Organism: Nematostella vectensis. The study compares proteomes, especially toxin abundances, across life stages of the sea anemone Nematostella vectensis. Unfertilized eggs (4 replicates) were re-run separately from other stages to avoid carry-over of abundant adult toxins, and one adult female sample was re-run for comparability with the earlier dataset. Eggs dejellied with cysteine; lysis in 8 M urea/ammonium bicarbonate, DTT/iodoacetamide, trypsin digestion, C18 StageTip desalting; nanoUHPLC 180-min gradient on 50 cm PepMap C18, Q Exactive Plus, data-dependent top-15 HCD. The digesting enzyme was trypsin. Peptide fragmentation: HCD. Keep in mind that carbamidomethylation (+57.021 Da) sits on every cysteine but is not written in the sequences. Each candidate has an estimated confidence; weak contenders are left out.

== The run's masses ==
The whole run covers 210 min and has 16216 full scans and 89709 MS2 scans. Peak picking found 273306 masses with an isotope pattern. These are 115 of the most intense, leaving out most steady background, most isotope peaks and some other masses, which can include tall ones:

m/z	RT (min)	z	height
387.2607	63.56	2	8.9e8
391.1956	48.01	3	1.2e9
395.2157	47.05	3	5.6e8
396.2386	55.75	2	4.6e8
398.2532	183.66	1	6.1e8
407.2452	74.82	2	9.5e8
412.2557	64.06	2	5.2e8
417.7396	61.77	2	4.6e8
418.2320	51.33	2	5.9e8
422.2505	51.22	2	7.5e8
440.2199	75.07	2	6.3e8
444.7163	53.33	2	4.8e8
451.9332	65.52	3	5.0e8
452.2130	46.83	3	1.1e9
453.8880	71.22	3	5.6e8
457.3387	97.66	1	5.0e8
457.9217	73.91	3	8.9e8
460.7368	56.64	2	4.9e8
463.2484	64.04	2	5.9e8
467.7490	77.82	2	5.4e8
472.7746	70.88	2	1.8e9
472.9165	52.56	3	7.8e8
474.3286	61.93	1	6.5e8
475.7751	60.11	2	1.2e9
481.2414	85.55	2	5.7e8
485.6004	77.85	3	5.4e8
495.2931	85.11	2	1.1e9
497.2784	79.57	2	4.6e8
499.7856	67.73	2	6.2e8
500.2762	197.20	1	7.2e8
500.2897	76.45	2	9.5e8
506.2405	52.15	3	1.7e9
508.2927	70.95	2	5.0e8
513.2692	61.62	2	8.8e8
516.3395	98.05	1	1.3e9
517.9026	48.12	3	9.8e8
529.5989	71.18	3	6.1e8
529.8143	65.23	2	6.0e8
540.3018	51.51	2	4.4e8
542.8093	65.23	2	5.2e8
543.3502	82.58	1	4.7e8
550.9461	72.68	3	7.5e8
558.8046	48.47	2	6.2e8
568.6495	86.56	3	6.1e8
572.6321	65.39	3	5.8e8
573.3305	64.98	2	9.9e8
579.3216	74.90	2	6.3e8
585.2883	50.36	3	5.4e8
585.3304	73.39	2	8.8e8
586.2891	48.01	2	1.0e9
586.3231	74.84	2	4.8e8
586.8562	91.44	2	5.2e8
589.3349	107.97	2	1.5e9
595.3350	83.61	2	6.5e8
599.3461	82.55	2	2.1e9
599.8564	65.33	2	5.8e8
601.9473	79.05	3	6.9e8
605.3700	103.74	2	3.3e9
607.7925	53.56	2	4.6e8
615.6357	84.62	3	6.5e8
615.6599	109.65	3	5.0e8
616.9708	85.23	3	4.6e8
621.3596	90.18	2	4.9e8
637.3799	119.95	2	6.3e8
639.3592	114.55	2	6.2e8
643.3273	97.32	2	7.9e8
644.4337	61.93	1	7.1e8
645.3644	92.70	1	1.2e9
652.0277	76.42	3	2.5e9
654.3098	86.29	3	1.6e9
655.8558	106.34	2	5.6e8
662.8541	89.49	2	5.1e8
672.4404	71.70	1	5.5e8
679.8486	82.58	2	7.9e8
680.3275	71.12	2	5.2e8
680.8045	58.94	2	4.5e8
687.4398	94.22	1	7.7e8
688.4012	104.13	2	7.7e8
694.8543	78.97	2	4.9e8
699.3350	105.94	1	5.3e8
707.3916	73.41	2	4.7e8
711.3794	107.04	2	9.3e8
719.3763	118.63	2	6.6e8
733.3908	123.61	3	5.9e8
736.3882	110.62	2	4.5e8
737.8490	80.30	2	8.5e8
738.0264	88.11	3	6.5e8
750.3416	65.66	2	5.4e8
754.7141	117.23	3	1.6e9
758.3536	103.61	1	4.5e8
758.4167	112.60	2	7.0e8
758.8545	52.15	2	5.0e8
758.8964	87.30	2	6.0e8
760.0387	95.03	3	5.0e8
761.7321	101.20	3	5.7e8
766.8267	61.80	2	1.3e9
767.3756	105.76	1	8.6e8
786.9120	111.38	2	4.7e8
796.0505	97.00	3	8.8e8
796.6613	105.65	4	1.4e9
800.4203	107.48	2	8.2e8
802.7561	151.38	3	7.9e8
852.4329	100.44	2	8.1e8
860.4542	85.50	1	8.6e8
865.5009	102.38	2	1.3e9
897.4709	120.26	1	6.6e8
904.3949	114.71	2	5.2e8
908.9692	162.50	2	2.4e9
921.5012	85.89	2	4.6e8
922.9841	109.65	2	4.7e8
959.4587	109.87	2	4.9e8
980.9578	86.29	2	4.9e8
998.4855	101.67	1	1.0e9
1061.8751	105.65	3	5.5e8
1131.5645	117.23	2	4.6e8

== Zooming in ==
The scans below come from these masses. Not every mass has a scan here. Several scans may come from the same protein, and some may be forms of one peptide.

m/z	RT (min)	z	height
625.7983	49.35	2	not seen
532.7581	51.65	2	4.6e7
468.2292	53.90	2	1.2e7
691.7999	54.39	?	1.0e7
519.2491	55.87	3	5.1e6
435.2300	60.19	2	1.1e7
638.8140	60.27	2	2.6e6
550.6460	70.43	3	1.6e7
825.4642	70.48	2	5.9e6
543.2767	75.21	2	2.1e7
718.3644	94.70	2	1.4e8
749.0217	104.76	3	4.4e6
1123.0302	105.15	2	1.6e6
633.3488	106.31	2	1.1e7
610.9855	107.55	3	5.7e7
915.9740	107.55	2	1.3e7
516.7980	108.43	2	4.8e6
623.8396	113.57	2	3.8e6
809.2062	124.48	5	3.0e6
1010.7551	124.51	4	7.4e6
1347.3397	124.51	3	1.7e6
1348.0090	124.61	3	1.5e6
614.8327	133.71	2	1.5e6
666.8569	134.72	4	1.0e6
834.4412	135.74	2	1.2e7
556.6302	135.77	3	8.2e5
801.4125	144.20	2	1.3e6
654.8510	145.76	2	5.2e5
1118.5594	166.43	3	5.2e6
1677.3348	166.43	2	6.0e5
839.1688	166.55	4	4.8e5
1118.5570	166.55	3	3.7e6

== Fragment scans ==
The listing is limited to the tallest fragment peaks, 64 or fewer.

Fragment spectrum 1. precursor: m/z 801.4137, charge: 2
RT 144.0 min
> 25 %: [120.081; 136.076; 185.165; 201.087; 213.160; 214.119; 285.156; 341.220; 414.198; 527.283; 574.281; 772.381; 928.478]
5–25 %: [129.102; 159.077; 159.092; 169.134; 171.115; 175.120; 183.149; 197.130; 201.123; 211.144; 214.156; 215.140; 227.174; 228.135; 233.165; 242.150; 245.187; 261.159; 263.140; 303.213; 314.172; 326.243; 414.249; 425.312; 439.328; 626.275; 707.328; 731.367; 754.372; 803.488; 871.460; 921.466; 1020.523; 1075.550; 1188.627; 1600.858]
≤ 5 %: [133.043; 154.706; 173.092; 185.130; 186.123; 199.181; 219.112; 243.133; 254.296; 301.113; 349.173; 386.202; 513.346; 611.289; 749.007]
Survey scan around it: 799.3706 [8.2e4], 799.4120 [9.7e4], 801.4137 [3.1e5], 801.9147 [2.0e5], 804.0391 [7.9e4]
Leading candidate: (+43.01)-GLAELFGVPTPQSDK
Conf.: 70%
Runners-up: (+43.01)-GIAELFGVPTPQSDK (20%)
The I/L forms fit the peaks equally well.
Ions assigned, assuming the first: 120.081 = imm F | 129.102 = y1-H2O | 169.134 = int(VP-CO) | 173.092 = int(AE-CO) | 185.130 = int(LA) | 186.123 = a2 | 197.130 = int(VP) | 201.087 = int(AE) | 214.119 = b2 | 215.140 = int(EL-CO) | 233.165 = int(LF-CO) | 243.133 = int(EL) | 261.159 = int(LF) | 285.156 = b3 | 314.172 = int(LAE) | 349.173 = y3 | 386.202 = a4 | 414.198 = b4 | 527.283 = b5 | 574.281 = y5 | 626.275 = int(PTPQSD) | 731.367 = b7 | 754.372 = y7-H2O | 772.381 = y7 | 871.460 = y8 | 928.478 = y9 | 1075.550 = y10 | 1188.627 = y11

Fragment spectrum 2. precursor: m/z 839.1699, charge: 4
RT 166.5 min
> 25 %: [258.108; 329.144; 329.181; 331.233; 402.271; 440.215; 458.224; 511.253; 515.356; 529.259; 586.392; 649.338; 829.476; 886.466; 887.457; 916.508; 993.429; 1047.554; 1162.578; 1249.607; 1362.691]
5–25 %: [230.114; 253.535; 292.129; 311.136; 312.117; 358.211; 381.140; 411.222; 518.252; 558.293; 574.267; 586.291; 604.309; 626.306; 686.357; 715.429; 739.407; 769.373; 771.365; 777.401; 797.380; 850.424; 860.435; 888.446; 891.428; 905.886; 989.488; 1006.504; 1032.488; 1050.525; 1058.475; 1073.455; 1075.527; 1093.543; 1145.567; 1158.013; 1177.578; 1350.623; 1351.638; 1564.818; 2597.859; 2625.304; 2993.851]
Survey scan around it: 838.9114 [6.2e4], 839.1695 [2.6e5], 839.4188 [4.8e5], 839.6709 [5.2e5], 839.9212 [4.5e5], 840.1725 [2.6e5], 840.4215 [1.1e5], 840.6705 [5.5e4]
Leading candidate: SLQEAPLFYQGATQSAADLLSDMSNEALAIAK
Conf.: 99%
Ions assigned: 230.114 = int(TQ) | 258.108 = int(QE) | 292.129 = int(YQ) | 311.136 = int(QEA-H2O) | 329.144 = int(QEA) | 329.181 = b3 | 331.233 = y3 | 358.211 = int(PLF) | 402.271 = y4 | 411.222 = int(EAPL) | 440.215 = b4-H2O | 458.224 = b4 | 511.253 = b5-H2O | 515.356 = y5 | 529.259 = b5 | 586.392 = y6 | 649.338 = int(PLFYQ) | 715.429 = y7 | 829.476 = y8 | 886.466 = b8 | 916.508 = y9 | 1047.554 = y10 | 1162.578 = y11 | 1177.578 = b10 | 1249.607 = y12 | 1362.691 = y13

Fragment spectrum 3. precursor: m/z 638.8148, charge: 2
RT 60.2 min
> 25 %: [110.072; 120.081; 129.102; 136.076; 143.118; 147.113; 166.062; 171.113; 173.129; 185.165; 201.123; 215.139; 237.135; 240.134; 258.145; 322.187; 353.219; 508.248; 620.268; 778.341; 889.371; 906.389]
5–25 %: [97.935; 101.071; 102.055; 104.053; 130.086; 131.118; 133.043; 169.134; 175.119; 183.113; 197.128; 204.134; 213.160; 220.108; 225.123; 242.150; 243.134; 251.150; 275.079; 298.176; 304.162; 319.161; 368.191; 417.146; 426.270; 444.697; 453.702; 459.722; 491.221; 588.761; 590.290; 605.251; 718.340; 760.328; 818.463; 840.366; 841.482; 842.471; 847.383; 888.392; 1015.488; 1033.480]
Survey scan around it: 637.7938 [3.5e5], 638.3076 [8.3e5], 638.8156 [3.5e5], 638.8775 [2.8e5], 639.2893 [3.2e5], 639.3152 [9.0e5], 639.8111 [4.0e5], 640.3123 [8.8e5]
Leading candidate: GLSIQGTPGM(+15.99)DGK
Conf.: 95%
Runners-up: GLSIQGTP(+15.99)GMDGK (5%)
The fragments leave the site open.
Ions assigned, assuming the first: 101.071 = imm Q | 104.053 = imm M | 129.102 = y1-H2O | 130.086 = y1-NH3 | 143.118 = a2 | 147.113 = y1 | 171.113 = b2 | 204.134 = y2 | 240.134 = b3-H2O | 258.145 = b3 | 319.161 = y3 | 353.219 = b4-H2O | 417.146 = int(PGM(+15.99)D) | 444.697 = y9-H2O²⁺ | 453.702 = y9²⁺ | 620.268 = y6 | 760.328 = y8-H2O | 778.341 = y8 | 888.392 = y9-H2O | 889.371 = y9-NH3 | 906.389 = y9

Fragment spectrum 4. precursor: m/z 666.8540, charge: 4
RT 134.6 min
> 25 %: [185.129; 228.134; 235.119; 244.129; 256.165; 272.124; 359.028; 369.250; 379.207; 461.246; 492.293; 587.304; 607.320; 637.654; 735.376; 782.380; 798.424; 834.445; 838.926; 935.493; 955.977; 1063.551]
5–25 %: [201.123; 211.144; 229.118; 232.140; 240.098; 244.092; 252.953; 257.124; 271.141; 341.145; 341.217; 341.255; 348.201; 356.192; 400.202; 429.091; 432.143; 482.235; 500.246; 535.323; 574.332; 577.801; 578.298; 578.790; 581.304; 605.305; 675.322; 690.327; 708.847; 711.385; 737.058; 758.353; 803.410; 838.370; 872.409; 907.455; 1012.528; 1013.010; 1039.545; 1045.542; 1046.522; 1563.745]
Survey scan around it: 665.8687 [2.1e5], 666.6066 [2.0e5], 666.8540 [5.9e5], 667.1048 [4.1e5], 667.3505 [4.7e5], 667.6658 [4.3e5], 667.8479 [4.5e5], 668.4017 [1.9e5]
Leading candidate: DGVLAAIIPHIFFDDQISHISQAR as its M+1 isotope
Conf.: 99%
Ions assigned: 244.129 = a3 | 256.165 = int(LAA) | 272.124 = b3 | 341.217 = int(GVLA) | 348.201 = int(IPH) | 356.192 = y6²⁺ | 369.250 = int(LAAI) | 461.246 = y4 | 574.332 = y5 | 577.801 = y10²⁺ | 578.298 = y10²⁺ 13C | 605.305 = y15³⁺ | 637.654 = y16³⁺ | 708.847 = y12²⁺ | 711.385 = y6 | 782.380 = y13²⁺ | 798.424 = y7 | 838.926 = y14²⁺ | 907.455 = y15²⁺ | 955.977 = y16²⁺ | 1012.528 = y17²⁺ | 1039.545 = y9 | 1045.542 = b19²⁺ | 1563.745 = y13

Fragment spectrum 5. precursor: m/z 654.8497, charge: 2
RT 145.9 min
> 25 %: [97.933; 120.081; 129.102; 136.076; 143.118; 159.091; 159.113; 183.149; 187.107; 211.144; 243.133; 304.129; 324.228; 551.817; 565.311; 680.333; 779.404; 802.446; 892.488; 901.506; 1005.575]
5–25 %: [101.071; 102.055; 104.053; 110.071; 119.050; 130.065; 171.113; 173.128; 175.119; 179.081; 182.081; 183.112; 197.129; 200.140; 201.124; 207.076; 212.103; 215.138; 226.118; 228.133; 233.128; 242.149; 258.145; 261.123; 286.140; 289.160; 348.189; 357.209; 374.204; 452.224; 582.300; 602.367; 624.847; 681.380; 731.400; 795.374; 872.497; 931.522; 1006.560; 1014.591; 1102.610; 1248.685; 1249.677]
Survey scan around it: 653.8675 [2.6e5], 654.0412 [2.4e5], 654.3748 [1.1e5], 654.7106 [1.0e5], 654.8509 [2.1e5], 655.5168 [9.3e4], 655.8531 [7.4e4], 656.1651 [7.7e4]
Leading candidate: (+43.01)-YPLLVDLYNR
Conf.: 80%
Runners-up: anything else (20%)
Ions assigned: 136.076 = imm Y | 175.119 = y1 | 179.081 = a1 | 207.076 = b1 | 289.160 = y2 | 304.129 = b2 | 324.228 = int(PLL) | 452.224 = y3 | 551.817 = y9²⁺ | 565.311 = y4 | 680.333 = y5 | 779.404 = y6 | 892.488 = y7 | 1005.575 = y8

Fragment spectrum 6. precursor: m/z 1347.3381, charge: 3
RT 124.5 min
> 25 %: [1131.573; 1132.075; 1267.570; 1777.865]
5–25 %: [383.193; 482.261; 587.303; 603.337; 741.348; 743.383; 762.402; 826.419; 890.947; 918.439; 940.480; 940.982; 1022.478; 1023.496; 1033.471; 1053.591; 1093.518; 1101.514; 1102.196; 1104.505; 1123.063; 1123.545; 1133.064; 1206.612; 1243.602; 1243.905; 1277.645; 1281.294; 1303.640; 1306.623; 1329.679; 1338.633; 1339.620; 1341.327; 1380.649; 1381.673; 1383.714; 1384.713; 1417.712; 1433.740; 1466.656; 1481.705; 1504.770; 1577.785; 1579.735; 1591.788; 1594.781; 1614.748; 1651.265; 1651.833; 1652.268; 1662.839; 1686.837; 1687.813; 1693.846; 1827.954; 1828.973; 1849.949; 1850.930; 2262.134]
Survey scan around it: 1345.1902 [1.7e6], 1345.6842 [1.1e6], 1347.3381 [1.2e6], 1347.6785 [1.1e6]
Leading candidate: VVICGGGNGAHALAGVASADPGIDVSVLTLYADEADRWNK as its M+1 isotope
Conf.: 99%
Ions assigned: 383.193 = int(DPGI) | 482.261 = int(PGIDV) | 603.337 = y4 | 741.348 = y12²⁺ | 890.947 = y15²⁺ | 918.439 = y7 | 940.480 = y16²⁺ | 940.982 = y16²⁺ 13C | 1022.478 = b11 | 1033.471 = y8 | 1093.518 = b12 | 1104.505 = y9 | 1123.063 = y20-NH3²⁺ | 1131.573 = y20²⁺ | 1132.075 = y20²⁺ 13C | 1206.612 = b13 | 1267.570 = y10 | 1277.645 = b14 | 1303.640 = y24²⁺ | 1341.327 = precursor-NH3³⁺ | 1380.649 = y11 | 1381.673 = y26²⁺ | 1433.740 = b16 | 1481.705 = y12 | 1504.770 = b17 | 1577.785 = y30²⁺ | 1591.788 = b18 | 1594.781 = y13 | 1662.839 = b19 | 1693.846 = y14 | 1777.865 = b20 | 2262.134 = y20

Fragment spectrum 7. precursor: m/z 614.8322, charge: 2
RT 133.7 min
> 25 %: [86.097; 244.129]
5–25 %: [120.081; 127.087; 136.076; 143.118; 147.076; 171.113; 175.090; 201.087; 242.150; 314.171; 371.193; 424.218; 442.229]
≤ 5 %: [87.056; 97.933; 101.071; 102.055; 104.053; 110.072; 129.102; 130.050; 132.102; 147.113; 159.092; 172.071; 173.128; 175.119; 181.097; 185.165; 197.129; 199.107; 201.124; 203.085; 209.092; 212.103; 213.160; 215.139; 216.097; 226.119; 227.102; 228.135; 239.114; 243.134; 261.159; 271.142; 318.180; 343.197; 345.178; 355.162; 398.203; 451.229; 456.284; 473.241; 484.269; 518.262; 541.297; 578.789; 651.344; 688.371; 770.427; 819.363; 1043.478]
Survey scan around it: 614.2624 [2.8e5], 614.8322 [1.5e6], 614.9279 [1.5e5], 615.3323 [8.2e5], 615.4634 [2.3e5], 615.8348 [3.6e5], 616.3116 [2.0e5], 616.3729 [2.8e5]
Leading candidate: GLAELFGVPTPQ
Conf.: 75%
Runners-up: GIAELFGVPTPQ (20%)
The I/L forms fit the peaks equally well.
Ions assigned, assuming the first: 86.097 = imm L/I | 101.071 = imm Q | 102.055 = imm E | 120.081 = imm F | 130.050 = y1-NH3 | 143.118 = a2 | 147.076 = y1 | 171.113 = b2 | 181.097 = int(PT-H2O) | 197.129 = int(VP) | 199.107 = int(PT) | 201.087 = int(AE) | 215.139 = int(EL-CO) | 226.119 = y2-H2O | 227.102 = y2-NH3 | 242.150 = b3 | 243.134 = int(EL) | 244.129 = y2 | 261.159 = int(LF) | 314.171 = int(LAE) | 318.180 = int(LFG) | 343.197 = a4 | 345.178 = y3 | 371.193 = b4 | 424.218 = y4-H2O | 442.229 = y4 | 541.297 = y5 | 688.371 = b7

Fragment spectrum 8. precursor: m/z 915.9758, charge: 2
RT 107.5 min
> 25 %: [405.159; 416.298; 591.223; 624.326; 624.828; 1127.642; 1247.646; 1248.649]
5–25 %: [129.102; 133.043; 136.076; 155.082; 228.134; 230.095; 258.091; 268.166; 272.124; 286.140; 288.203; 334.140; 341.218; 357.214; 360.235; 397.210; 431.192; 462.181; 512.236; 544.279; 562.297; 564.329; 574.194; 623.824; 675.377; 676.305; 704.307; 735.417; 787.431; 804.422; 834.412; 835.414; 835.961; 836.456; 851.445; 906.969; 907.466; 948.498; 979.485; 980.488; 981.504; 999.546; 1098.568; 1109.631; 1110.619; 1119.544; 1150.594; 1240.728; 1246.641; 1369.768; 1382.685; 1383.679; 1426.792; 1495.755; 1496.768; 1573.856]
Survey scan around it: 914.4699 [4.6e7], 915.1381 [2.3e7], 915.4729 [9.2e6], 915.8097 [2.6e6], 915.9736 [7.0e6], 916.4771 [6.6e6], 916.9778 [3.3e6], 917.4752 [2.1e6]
Leading candidate: CPFGELPLLEISDGRK
Conf.: 99%
Ions assigned: 129.102 = y1-H2O | 133.043 = a1 | 230.095 = a2 | 258.091 = b2 | 334.140 = int(FGE) | 360.235 = y3 | 397.210 = int(GELP) | 405.159 = b3 | 431.192 = int(PFGE) | 462.181 = b4 | 544.279 = y5-H2O | 562.297 = y5 | 564.329 = y10²⁺ | 591.223 = b5 | 675.377 = y6 | 704.307 = b6 | 787.431 = y14²⁺ | 804.422 = y7 | 834.412 = b15-NH3²⁺ | 835.961 = y15²⁺ | 836.456 = y15²⁺ 13C | 906.969 = precursor-H2O²⁺ | 907.466 = precursor-NH3²⁺ | 1109.631 = y10-H2O | 1110.619 = y10-NH3 | 1127.642 = y10 | 1240.728 = y11 | 1369.768 = y12 | 1426.792 = y13 | 1573.856 = y14

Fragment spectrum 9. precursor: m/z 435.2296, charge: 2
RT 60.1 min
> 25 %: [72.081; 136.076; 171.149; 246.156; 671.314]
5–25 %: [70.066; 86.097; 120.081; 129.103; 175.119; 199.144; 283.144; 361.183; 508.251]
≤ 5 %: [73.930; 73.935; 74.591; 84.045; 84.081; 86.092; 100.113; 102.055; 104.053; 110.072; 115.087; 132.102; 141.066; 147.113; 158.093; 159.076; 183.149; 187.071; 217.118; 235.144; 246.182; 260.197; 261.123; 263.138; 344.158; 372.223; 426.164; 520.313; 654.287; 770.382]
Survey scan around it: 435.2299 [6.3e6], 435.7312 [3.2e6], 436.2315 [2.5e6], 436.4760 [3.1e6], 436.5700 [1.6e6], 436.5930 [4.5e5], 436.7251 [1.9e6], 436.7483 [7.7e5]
Leading candidate: VVYFDAR
Conf.: 99%
Ions assigned: 72.081 = imm V | 120.081 = imm F | 136.076 = imm Y | 158.093 = y1-NH3 | 159.076 = int(DA-CO) | 171.149 = a2 | 175.119 = y1 | 187.071 = int(DA) | 199.144 = b2 | 235.144 = int(VY-CO) | 246.156 = y2 | 263.138 = int(VY) | 344.158 = y3-NH3 | 361.183 = y3 | 426.164 = int(YFD) | 508.251 = y4 | 654.287 = y5-NH3 | 671.314 = y5 | 770.382 = y6

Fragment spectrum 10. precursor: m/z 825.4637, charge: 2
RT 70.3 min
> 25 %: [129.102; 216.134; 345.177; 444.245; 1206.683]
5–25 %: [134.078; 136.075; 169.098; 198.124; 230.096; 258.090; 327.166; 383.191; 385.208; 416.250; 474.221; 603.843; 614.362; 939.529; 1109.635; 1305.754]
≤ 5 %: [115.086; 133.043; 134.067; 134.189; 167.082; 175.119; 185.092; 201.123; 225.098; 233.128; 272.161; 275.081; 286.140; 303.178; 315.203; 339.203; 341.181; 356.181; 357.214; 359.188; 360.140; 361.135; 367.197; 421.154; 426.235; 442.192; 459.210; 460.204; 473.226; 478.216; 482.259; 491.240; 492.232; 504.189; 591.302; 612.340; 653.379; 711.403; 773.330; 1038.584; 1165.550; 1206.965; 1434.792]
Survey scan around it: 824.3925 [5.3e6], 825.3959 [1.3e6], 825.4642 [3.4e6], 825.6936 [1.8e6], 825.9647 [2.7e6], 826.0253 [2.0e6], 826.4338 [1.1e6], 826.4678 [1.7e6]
Leading candidate: SKEVPAVDPLPTIQR
Conf.: 99%
Ions assigned: 169.098 = int(PA) | 175.119 = y1 | 198.124 = b2-H2O | 216.134 = b2 | 286.140 = int(AVD) | 303.178 = y2 | 327.166 = b3-H2O | 339.203 = int(KEV-H2O) | 345.177 = b3 | 357.214 = int(KEV) | 383.191 = int(PAVD) | 416.250 = a4 | 426.235 = b4-H2O | 444.245 = b4 | 603.843 = y11²⁺ | 612.340 = b6 | 614.362 = y5 | 653.379 = y12²⁺ | 711.403 = b7 | 939.529 = y8 | 1038.584 = y9 | 1109.635 = y10 | 1206.683 = y11 | 1305.754 = y12 | 1434.792 = y13

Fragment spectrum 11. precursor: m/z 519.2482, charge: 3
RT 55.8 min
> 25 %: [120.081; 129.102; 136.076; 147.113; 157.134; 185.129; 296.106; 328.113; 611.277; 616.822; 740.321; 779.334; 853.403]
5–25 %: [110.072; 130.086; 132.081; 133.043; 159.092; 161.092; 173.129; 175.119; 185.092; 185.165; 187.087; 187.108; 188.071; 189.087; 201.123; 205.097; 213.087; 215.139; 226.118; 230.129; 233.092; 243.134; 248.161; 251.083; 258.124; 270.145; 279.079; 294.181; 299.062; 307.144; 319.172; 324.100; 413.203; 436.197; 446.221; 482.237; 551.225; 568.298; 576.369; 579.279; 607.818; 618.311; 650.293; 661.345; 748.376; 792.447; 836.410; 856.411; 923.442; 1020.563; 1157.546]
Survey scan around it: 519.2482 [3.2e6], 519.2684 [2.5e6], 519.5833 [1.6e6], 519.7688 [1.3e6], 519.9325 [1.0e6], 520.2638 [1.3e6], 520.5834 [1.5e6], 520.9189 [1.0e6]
Leading candidate: CYPDDITDKSTLK
Conf.: 99%
Ions assigned: 129.102 = y1-H2O | 130.086 = y1-NH3 | 133.043 = a1 | 136.076 = imm Y | 147.113 = y1 | 296.106 = a2 | 324.100 = b2 | 328.113 = int(PDD) | 568.298 = y10²⁺ | 576.369 = y5 | 607.818 = y11-H2O²⁺ | 616.822 = y11²⁺ | 792.447 = y7 | 1020.563 = y9

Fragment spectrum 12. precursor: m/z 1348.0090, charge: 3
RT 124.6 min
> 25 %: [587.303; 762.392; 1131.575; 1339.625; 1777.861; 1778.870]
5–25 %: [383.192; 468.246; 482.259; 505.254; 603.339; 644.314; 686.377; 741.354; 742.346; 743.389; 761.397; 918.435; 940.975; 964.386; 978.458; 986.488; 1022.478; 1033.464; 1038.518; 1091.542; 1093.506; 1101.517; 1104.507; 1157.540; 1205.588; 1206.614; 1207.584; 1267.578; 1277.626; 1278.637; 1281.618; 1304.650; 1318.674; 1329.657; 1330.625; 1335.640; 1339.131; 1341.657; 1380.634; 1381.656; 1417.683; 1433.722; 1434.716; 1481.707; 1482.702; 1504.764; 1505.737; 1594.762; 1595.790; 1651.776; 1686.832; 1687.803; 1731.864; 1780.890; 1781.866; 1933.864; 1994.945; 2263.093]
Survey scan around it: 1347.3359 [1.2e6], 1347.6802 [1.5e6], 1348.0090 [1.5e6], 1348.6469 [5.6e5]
Leading candidate: VVICGGGNGAHALAGVASADPGIDVSVLTLYADEADRWNK as its M+3 isotope
Conf.: 90%
Ions assigned: 383.192 = int(DPGI) | 482.259 = int(PGIDV) | 603.339 = y4 | 741.354 = y12²⁺ | 918.435 = y7 | 1022.478 = b11 | 1033.464 = y8 | 1093.506 = b12 | 1104.507 = y9 | 1131.575 = y20²⁺ | 1206.614 = b13 | 1267.578 = y10 | 1277.626 = b14 | 1278.637 = b14 13C | 1380.634 = y11 | 1433.722 = b16 | 1434.716 = b16 13C | 1481.707 = y12 | 1482.702 = y12 13C | 1504.764 = b17 | 1594.762 = y13 | 1777.861 = b20 | 1778.870 = b20 13C | 1780.890 = y15 | 1994.945 = y17

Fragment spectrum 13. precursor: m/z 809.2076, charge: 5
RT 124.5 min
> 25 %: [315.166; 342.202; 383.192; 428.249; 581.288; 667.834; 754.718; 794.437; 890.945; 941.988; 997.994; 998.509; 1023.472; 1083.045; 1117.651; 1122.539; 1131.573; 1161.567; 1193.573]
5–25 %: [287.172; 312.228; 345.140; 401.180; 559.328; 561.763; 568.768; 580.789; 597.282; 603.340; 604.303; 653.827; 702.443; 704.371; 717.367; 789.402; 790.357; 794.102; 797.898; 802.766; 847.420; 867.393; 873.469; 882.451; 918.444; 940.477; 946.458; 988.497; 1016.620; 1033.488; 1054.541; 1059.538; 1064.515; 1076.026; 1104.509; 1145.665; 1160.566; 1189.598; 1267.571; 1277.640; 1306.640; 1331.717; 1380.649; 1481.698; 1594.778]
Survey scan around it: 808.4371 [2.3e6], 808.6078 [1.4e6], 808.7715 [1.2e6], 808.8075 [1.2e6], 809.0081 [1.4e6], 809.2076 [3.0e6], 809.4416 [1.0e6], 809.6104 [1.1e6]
Leading candidate: VVICGGGNGAHALAGVASADPGIDVSVLTLYADEADRWNK as its M+3 isotope
Conf.: 98%
Ions assigned: 312.228 = b3 | 315.166 = int(GVAS) | 345.140 = int(ASAD) | 383.192 = int(DPGI) | 603.340 = y4 | 667.834 = b15²⁺ | 717.367 = b16²⁺ | 754.718 = y20³⁺ | 789.402 = y6 | 797.898 = y13²⁺ | 847.420 = y14²⁺ | 890.945 = y15²⁺ | 918.444 = y7 | 940.477 = y16²⁺ | 997.994 = y17²⁺ | 1054.541 = y18²⁺ | 1083.045 = y19²⁺ | 1104.509 = y9 | 1131.573 = y20²⁺ | 1267.571 = y10 | 1277.640 = b14 | 1380.649 = y11 | 1481.698 = y12 | 1594.778 = y13

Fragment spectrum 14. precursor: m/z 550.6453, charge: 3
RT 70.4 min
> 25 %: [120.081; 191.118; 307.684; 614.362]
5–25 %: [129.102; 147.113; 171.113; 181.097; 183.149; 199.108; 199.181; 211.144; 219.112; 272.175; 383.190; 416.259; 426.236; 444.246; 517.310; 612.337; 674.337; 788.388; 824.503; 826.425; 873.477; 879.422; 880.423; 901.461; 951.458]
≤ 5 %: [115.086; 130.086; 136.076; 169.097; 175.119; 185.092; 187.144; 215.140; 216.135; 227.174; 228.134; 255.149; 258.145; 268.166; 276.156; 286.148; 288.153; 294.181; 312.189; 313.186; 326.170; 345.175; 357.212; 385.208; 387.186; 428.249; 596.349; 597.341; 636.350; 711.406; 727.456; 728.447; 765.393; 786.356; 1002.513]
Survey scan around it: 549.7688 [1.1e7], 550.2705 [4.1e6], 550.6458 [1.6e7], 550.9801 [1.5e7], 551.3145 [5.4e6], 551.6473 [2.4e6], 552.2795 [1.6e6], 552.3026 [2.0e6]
Same neutral mass as scan 10, in a different charge state and at about the same time. Shared peaks include that scan's b2, b3, b4, b6, b7, y1 and y5.
Leading candidate: SKEVPAVDPLPTIQR
Conf.: 99%
Ions assigned: 175.119 = y1 | 199.108 = b2-NH3 | 216.135 = b2 | 268.166 = int(VPA) | 286.148 = y2-NH3 | 294.181 = int(LPT-H2O) | 307.684 = y5²⁺ | 312.189 = int(LPT) | 326.170 = int(EVP) | 345.175 = b3 | 357.212 = int(KEV) | 383.190 = int(PAVD) | 416.259 = y3 | 426.236 = b4-H2O | 444.246 = b4 | 517.310 = y4 | 596.349 = y5-H2O | 597.341 = y5-NH3 | 612.337 = b6 | 614.362 = y5 | 711.406 = b7 | 727.456 = y6 | 824.503 = y7 | 826.425 = b8

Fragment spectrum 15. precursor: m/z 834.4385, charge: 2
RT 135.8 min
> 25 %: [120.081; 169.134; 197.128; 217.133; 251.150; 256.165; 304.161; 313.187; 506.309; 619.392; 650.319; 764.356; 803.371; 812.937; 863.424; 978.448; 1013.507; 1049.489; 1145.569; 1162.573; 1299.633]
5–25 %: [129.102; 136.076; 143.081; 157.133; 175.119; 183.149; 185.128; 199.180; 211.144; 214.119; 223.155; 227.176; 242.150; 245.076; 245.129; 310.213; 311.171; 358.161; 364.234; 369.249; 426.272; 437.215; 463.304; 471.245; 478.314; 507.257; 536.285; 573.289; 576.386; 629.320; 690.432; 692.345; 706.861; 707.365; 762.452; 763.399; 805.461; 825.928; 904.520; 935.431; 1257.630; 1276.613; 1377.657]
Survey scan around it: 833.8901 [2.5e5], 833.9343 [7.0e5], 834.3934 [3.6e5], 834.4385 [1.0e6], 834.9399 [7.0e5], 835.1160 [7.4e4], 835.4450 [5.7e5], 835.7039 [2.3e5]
Leading candidate: (+43.01)-VLLHLADVPFTDER
Conf.: 85%
Runners-up: anything else (15%)
Ions assigned: 120.081 = imm F | 143.081 = b1 | 157.133 = int(LA-CO) | 169.134 = int(VP-CO) | 175.119 = y1 | 185.128 = int(LA) | 197.128 = int(VP) | 199.180 = int(LL-CO) | 217.133 = int(PF-CO) | 223.155 = int(LH-CO) | 227.176 = int(LL) | 245.076 = int(DE) | 245.129 = int(PF) | 251.150 = int(LH) | 256.165 = b2 | 304.161 = y2 | 364.234 = int(LLH) | 369.249 = b3 | 437.215 = int(HLAD) | 478.314 = a4 | 506.309 = b4 | 619.392 = b5 | 650.319 = y11²⁺ | 690.432 = b6 | 706.861 = y12²⁺ | 707.365 = y12²⁺ 13C | 763.399 = y13²⁺ | 764.356 = y6 | 805.461 = b7 | 825.928 = precursor-NH3²⁺ | 863.424 = y7 | 904.520 = b8 | 978.448 = y8 | 1049.489 = y9 | 1162.573 = y10 | 1299.633 = y11

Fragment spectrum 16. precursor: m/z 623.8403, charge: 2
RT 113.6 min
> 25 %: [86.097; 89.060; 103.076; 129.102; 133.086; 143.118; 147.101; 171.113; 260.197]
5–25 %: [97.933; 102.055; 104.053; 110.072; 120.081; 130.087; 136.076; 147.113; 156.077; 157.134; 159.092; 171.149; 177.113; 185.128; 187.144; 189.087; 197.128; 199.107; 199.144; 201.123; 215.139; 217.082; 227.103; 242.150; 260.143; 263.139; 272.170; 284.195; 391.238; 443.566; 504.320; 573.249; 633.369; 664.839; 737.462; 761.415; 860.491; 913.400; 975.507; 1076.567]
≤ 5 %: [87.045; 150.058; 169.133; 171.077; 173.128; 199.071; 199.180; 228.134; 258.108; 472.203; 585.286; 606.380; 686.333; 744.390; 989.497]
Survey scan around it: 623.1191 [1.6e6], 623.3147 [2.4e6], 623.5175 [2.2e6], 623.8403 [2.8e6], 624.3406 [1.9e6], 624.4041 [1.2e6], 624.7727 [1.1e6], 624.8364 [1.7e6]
Leading candidate: GITDVQELMKL
Conf.: 98%
Ions assigned: 86.097 = imm L/I | 102.055 = imm E | 104.053 = imm M | 143.118 = a2 | 171.113 = b2 | 260.197 = y2 | 391.238 = y3 | 472.203 = int(DVQE) | 504.320 = y4 | 633.369 = y5 | 744.390 = y6-NH3 | 860.491 = y7 | 1076.567 = y9

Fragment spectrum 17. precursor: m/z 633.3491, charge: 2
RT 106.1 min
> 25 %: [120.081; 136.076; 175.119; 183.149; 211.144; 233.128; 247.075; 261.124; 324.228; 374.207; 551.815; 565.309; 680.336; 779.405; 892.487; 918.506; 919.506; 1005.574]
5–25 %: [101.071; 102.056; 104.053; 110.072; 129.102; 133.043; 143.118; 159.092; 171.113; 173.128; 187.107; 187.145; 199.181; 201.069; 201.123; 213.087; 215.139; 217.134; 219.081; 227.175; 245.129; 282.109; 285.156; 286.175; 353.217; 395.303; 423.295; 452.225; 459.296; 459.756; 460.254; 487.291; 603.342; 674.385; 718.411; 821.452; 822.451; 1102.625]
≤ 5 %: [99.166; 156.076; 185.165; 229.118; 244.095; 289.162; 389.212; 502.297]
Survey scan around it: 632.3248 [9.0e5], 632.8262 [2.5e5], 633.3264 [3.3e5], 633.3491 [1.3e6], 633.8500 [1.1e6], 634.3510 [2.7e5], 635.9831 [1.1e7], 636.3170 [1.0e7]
Leading candidate: YPLLVDLYNR
Conf.: 99%
Ions assigned: 136.076 = imm Y | 175.119 = y1 | 183.149 = int(PL-CO) | 199.181 = int(LL-CO) | 201.123 = int(DL-CO) | 211.144 = int(PL) | 227.175 = int(LL) | 229.118 = int(DL) | 233.128 = a2 | 261.124 = b2 | 289.162 = y2 | 324.228 = int(PLL) | 374.207 = b3 | 423.295 = int(PLLV) | 452.225 = y3 | 459.296 = a4 | 487.291 = b4 | 551.815 = y9²⁺ | 565.309 = y4 | 680.336 = y5 | 779.405 = y6 | 892.487 = y7 | 1005.574 = y8 | 1102.625 = y9

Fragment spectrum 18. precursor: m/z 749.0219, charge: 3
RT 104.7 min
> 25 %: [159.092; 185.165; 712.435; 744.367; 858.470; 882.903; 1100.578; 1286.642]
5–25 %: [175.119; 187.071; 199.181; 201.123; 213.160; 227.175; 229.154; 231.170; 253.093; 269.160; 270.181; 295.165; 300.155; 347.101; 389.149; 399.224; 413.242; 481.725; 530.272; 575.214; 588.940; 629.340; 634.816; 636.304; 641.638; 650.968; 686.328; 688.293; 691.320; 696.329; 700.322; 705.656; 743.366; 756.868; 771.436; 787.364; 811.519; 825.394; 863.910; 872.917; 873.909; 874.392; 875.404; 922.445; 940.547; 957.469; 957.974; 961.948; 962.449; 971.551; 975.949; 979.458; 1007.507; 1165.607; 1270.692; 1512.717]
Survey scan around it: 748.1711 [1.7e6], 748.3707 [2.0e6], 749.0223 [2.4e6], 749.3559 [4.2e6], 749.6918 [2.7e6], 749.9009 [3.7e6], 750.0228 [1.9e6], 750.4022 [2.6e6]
Leading candidate: RFPEVDMSQATHIHDWYL
Conf.: 99%
Ions assigned: 159.092 = imm W | 295.165 = y2 | 481.725 = b8²⁺ | 530.272 = b4 | 629.340 = b5 | 691.320 = b12-H2O²⁺ | 700.322 = b12²⁺ | 744.367 = b6 | 756.868 = b13²⁺ | 825.394 = b14²⁺ | 873.909 = b15-H2O²⁺ | 874.392 = b15-NH3²⁺ | 875.404 = b7 | 882.903 = b15²⁺ | 962.449 = b8 | 975.949 = b16²⁺ | 1512.717 = b13

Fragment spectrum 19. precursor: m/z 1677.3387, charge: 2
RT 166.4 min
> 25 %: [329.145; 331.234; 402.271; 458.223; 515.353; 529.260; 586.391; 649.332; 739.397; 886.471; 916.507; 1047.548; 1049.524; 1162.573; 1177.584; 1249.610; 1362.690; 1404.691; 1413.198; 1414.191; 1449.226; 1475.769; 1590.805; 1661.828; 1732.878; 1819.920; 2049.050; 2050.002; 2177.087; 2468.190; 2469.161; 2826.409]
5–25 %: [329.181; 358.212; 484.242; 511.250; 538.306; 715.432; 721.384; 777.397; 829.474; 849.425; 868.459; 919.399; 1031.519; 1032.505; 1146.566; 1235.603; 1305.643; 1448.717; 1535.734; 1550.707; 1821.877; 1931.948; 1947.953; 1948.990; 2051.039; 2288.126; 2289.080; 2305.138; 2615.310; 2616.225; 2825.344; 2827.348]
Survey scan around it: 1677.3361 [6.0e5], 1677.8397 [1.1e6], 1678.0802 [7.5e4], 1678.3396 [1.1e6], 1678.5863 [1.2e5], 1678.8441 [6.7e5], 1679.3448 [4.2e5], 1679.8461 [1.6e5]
The same neutral mass as scan 2, at another charge and at about the same time. The peaks in common include that scan's y6, y7, y8, y9, y10, y11, y12 and y13.
Leading candidate: SLQEAPLFYQGATQSAADLLSDMSNEALAIAK
Conf.: 99%
Ions assigned: 329.145 = int(QEA) | 329.181 = b3 | 331.234 = y3 | 358.212 = int(PLF) | 402.271 = y4 | 458.223 = b4 | 511.250 = b5-H2O | 515.353 = y5 | 529.260 = b5 | 586.391 = y6 | 649.332 = int(PLFYQ) | 715.432 = y7 | 721.384 = b7-H2O | 739.397 = b7 | 829.474 = y8 | 868.459 = b8-H2O | 886.471 = b8 | 916.507 = y9 | 1031.519 = b9-H2O | 1032.505 = b9-NH3 | 1047.548 = y10 | 1049.524 = b9 | 1162.573 = y11 | 1177.584 = b10 | 1249.610 = y12 | 1305.643 = b12 | 1362.690 = y13 | 1404.691 = y27-NH3²⁺ | 1413.198 = y27²⁺ | 1448.717 = y28²⁺ | 1449.226 = y28²⁺ 13C | 1475.769 = y14 | 1590.805 = y15 | 1661.828 = y16 | 1732.878 = y17 | 1819.920 = y18 | 1947.953 = y19 | 2177.087 = y22 | 2288.126 = y23-NH3 | 2289.080 = b22-H2O | 2305.138 = y23 | 2468.190 = y24

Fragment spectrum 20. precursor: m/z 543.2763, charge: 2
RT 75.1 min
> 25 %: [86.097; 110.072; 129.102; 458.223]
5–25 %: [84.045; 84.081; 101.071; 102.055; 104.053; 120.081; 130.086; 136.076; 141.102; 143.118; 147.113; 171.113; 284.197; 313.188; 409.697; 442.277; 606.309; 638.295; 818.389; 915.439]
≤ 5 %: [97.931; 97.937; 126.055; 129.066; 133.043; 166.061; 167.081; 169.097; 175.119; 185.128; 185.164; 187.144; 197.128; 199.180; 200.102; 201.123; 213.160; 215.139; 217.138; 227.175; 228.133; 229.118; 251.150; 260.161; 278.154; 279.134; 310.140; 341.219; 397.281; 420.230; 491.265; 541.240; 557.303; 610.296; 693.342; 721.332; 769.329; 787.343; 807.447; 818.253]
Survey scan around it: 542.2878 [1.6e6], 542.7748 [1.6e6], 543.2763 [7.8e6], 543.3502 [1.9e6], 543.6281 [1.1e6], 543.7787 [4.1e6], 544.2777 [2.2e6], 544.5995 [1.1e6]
Leading candidate: VAPPDWAAMK
Conf.: 99%
Ions assigned: 84.081 = imm K-NH3 | 104.053 = imm M | 129.102 = y1-H2O | 130.086 = y1-NH3 | 141.102 = int(AP-CO) | 143.118 = a2 | 147.113 = y1 | 169.097 = int(AP) | 171.113 = b2 | 278.154 = y2 | 310.140 = int(PPD) | 409.697 = y7²⁺ | 420.230 = y4 | 458.223 = y8²⁺ | 541.240 = int(PDWAA) | 606.309 = y5 | 638.295 = int(PPDWAA) | 721.332 = y6 | 818.389 = y7 | 915.439 = y8

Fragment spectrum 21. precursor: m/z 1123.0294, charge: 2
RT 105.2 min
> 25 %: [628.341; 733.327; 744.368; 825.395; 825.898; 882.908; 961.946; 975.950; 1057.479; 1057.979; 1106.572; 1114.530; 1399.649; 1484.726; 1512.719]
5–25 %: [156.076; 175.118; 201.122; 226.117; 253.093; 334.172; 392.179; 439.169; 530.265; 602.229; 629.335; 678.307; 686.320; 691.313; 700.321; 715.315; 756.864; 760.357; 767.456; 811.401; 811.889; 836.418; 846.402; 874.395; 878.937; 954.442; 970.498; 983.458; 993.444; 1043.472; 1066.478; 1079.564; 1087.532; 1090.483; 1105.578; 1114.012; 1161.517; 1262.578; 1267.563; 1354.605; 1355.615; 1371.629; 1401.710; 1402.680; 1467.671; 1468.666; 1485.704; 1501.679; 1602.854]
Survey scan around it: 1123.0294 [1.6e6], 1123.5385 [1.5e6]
Same neutral mass as scan 18, at another charge and at about the same time. Shared peaks include that scan's b5, b6, b12²⁺, b13, b13²⁺, b14²⁺, b15²⁺ and b16²⁺.
Leading candidate: RFPEVDMSQATHIHDWYL
Conf.: 99%
Ions assigned: 253.093 = int(HD) | 439.169 = int(HDW) | 530.265 = b4 | 602.229 = int(HDWY) | 629.335 = b5 | 691.313 = b12-H2O²⁺ | 700.321 = b12²⁺ | 715.315 = y5-H2O | 733.327 = y5 | 744.368 = b6 | 756.864 = b13²⁺ | 825.395 = b14²⁺ | 825.898 = b14²⁺ 13C | 846.402 = y6 | 874.395 = b15-NH3²⁺ | 882.908 = b15²⁺ | 975.950 = b16²⁺ | 983.458 = y7 | 1057.479 = b17²⁺ | 1057.979 = b17²⁺ 13C | 1090.483 = b9 | 1114.012 = precursor-H2O²⁺ | 1114.530 = precursor-NH3²⁺ | 1161.517 = b10 | 1262.578 = b11 | 1399.649 = b12 | 1484.726 = a13 | 1501.679 = y12 | 1512.719 = b13

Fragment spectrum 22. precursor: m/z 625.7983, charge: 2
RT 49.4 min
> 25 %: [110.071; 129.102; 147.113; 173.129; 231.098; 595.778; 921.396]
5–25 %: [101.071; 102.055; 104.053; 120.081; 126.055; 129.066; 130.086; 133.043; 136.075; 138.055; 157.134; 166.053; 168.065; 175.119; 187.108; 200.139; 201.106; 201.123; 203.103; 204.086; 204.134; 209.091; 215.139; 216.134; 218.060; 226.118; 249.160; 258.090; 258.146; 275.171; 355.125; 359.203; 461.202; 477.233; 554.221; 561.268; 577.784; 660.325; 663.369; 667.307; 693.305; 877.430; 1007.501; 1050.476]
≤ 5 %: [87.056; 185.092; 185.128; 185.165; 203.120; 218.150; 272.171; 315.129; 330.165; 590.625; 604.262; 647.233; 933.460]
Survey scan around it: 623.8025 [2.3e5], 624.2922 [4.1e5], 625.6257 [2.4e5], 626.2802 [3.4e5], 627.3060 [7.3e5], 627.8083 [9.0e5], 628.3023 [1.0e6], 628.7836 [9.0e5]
Leading candidate: SISSSEVSDSPR
Conf.: 99%
Ions assigned: 102.055 = imm E | 173.129 = a2 | 175.119 = y1 | 201.123 = b2 | 272.171 = y2 | 359.203 = y3 | 561.268 = y5 | 660.325 = y6 | 1050.476 = y10

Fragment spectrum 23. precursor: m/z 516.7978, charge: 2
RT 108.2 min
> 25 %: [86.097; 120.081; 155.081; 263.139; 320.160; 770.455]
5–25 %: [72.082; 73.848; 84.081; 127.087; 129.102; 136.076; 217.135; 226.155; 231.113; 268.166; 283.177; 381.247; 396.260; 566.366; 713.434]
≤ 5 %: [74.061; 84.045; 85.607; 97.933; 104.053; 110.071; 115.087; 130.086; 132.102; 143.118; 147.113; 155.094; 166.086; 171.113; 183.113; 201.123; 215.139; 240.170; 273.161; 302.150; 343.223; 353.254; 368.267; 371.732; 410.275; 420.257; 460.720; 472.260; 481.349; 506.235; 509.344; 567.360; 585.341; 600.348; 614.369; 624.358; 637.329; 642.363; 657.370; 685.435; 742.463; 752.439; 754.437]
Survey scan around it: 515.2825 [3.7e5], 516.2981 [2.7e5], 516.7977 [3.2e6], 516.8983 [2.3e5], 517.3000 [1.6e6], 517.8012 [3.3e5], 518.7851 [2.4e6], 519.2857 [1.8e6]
Leading candidate: VYGKTSHLK
Conf.: 35%
Runners-up: anything else (65%)
Ions assigned: 72.082 = imm V | 74.061 = imm T | 84.081 = imm K-NH3 | 86.097 = imm L/I | 110.071 = imm H | 129.102 = y1-H2O | 130.086 = y1-NH3 | 136.076 = imm Y | 147.113 = y1 | 263.139 = b2 | 302.150 = b3-H2O | 320.160 = b3 | 585.341 = y5 | 713.434 = y6 | 752.439 = y7-H2O | 770.455 = y7

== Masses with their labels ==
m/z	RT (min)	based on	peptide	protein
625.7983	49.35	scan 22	SISSSEVSDSPR	Cytosolic 5'-nucleotidase 1A (A7RW80)
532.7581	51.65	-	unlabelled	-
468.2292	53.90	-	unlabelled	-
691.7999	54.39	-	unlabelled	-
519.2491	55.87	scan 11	CYPDDITDKSTLK	Opine dehydrogenase domain-containing protein (A7RLH1)
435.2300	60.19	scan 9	VVYFDAR	Glutathione transferase (A7SR87)
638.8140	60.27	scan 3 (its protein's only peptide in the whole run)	GLSIQGTPGM(+15.99)DGK (site uncertain)	Collagen IV NC1 domain-containing protein (V9GW22) (rests on one peptide)
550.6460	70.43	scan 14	SKEVPAVDPLPTIQR	Opine dehydrogenase domain-containing protein (A7RLH1)
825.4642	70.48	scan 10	SKEVPAVDPLPTIQR	Opine dehydrogenase domain-containing protein (A7RLH1)
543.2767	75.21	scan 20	VAPPDWAAMK	Glutathione transferase (A7SR87)
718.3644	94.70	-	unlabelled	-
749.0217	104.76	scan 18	RFPEVDMSQATHIHDWYL	Opine dehydrogenase domain-containing protein (A7RLH1)
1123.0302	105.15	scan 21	RFPEVDMSQATHIHDWYL	Opine dehydrogenase domain-containing protein (A7RLH1)
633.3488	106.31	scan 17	YPLLVDLYNR	Glutathione transferase (A7SR87)
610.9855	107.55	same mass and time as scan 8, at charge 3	CPFGELPLLEISDGRK	Glutathione transferase (A7SR87)
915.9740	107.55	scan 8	CPFGELPLLEISDGRK	Glutathione transferase (A7SR87)
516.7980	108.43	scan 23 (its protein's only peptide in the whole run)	VYGKTSHLK (only a guess)	Sp8/9-like transcription factor (A0A1C9KCY0), if the peptide is right (rests on one peptide)
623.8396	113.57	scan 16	GITDVQELMKL	Opine dehydrogenase domain-containing protein (A7RLH1)
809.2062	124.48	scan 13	VVICGGGNGAHALAGVASADPGIDVSVLTLYADEADRWNK as its M+3 isotope	Opine dehydrogenase domain-containing protein (A7RLH1)
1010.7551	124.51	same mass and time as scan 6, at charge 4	VVICGGGNGAHALAGVASADPGIDVSVLTLYADEADRWNK as its M+1 isotope	Opine dehydrogenase domain-containing protein (A7RLH1)
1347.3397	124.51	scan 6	VVICGGGNGAHALAGVASADPGIDVSVLTLYADEADRWNK as its M+1 isotope	Opine dehydrogenase domain-containing protein (A7RLH1)
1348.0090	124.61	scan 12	VVICGGGNGAHALAGVASADPGIDVSVLTLYADEADRWNK as its M+3 isotope	Opine dehydrogenase domain-containing protein (A7RLH1)
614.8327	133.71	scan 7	GLAELFGVPTPQ (I or L uncertain)	Opine dehydrogenase domain-containing protein (A7RLH1)
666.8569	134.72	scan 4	DGVLAAIIPHIFFDDQISHISQAR as its M+1 isotope	Cytosolic 5'-nucleotidase 1A (A7RW80)
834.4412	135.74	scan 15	(+43.01)-VLLHLADVPFTDER	Glutathione transferase (A7SR87)
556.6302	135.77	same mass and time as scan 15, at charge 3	(+43.01)-VLLHLADVPFTDER	Glutathione transferase (A7SR87)
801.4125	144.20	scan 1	(+43.01)-GLAELFGVPTPQSDK (I or L uncertain)	Opine dehydrogenase domain-containing protein (A7RLH1)
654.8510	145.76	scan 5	(+43.01)-YPLLVDLYNR (uncertain)	Glutathione transferase (A7SR87), if the peptide is right
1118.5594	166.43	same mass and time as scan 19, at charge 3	SLQEAPLFYQGATQSAADLLSDMSNEALAIAK	Opine dehydrogenase domain-containing protein (A7RLH1)
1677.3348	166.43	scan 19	SLQEAPLFYQGATQSAADLLSDMSNEALAIAK	Opine dehydrogenase domain-containing protein (A7RLH1)
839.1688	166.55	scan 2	SLQEAPLFYQGATQSAADLLSDMSNEALAIAK	Opine dehydrogenase domain-containing protein (A7RLH1)
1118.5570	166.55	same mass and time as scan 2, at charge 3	SLQEAPLFYQGATQSAADLLSDMSNEALAIAK	Opine dehydrogenase domain-containing protein (A7RLH1)

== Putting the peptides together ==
- Scans 1, 2, 6, 7, 10, 11, 12, 13, 14, 16, 18, 19 and 21: 8 peptides of Opine dehydrogenase domain-containing protein (NEMVEDRAFT_v1g179381, A7RLH1). These scans cover residues 7-46, 176-190, 232-263, 268-285, 287-299, 344-358 and 392-402 of its 402 residues.
- Scans 4 and 22: 2 peptides of Cytosolic 5'-nucleotidase 1A (NEMVEDRAFT_v1g182684, A7RW80). These scans cover residues 7-18 and 296-319 of its 350 residues.
- Scans 8, 9, 15, 17 and 20: 5 peptides of Glutathione transferase (NEMVEDRAFT_v1g192646, A7SR87). These scans cover residues 7-13, 21-44, 49-64 and 185-194 of its 217 residues. Scan 5 may belong here too.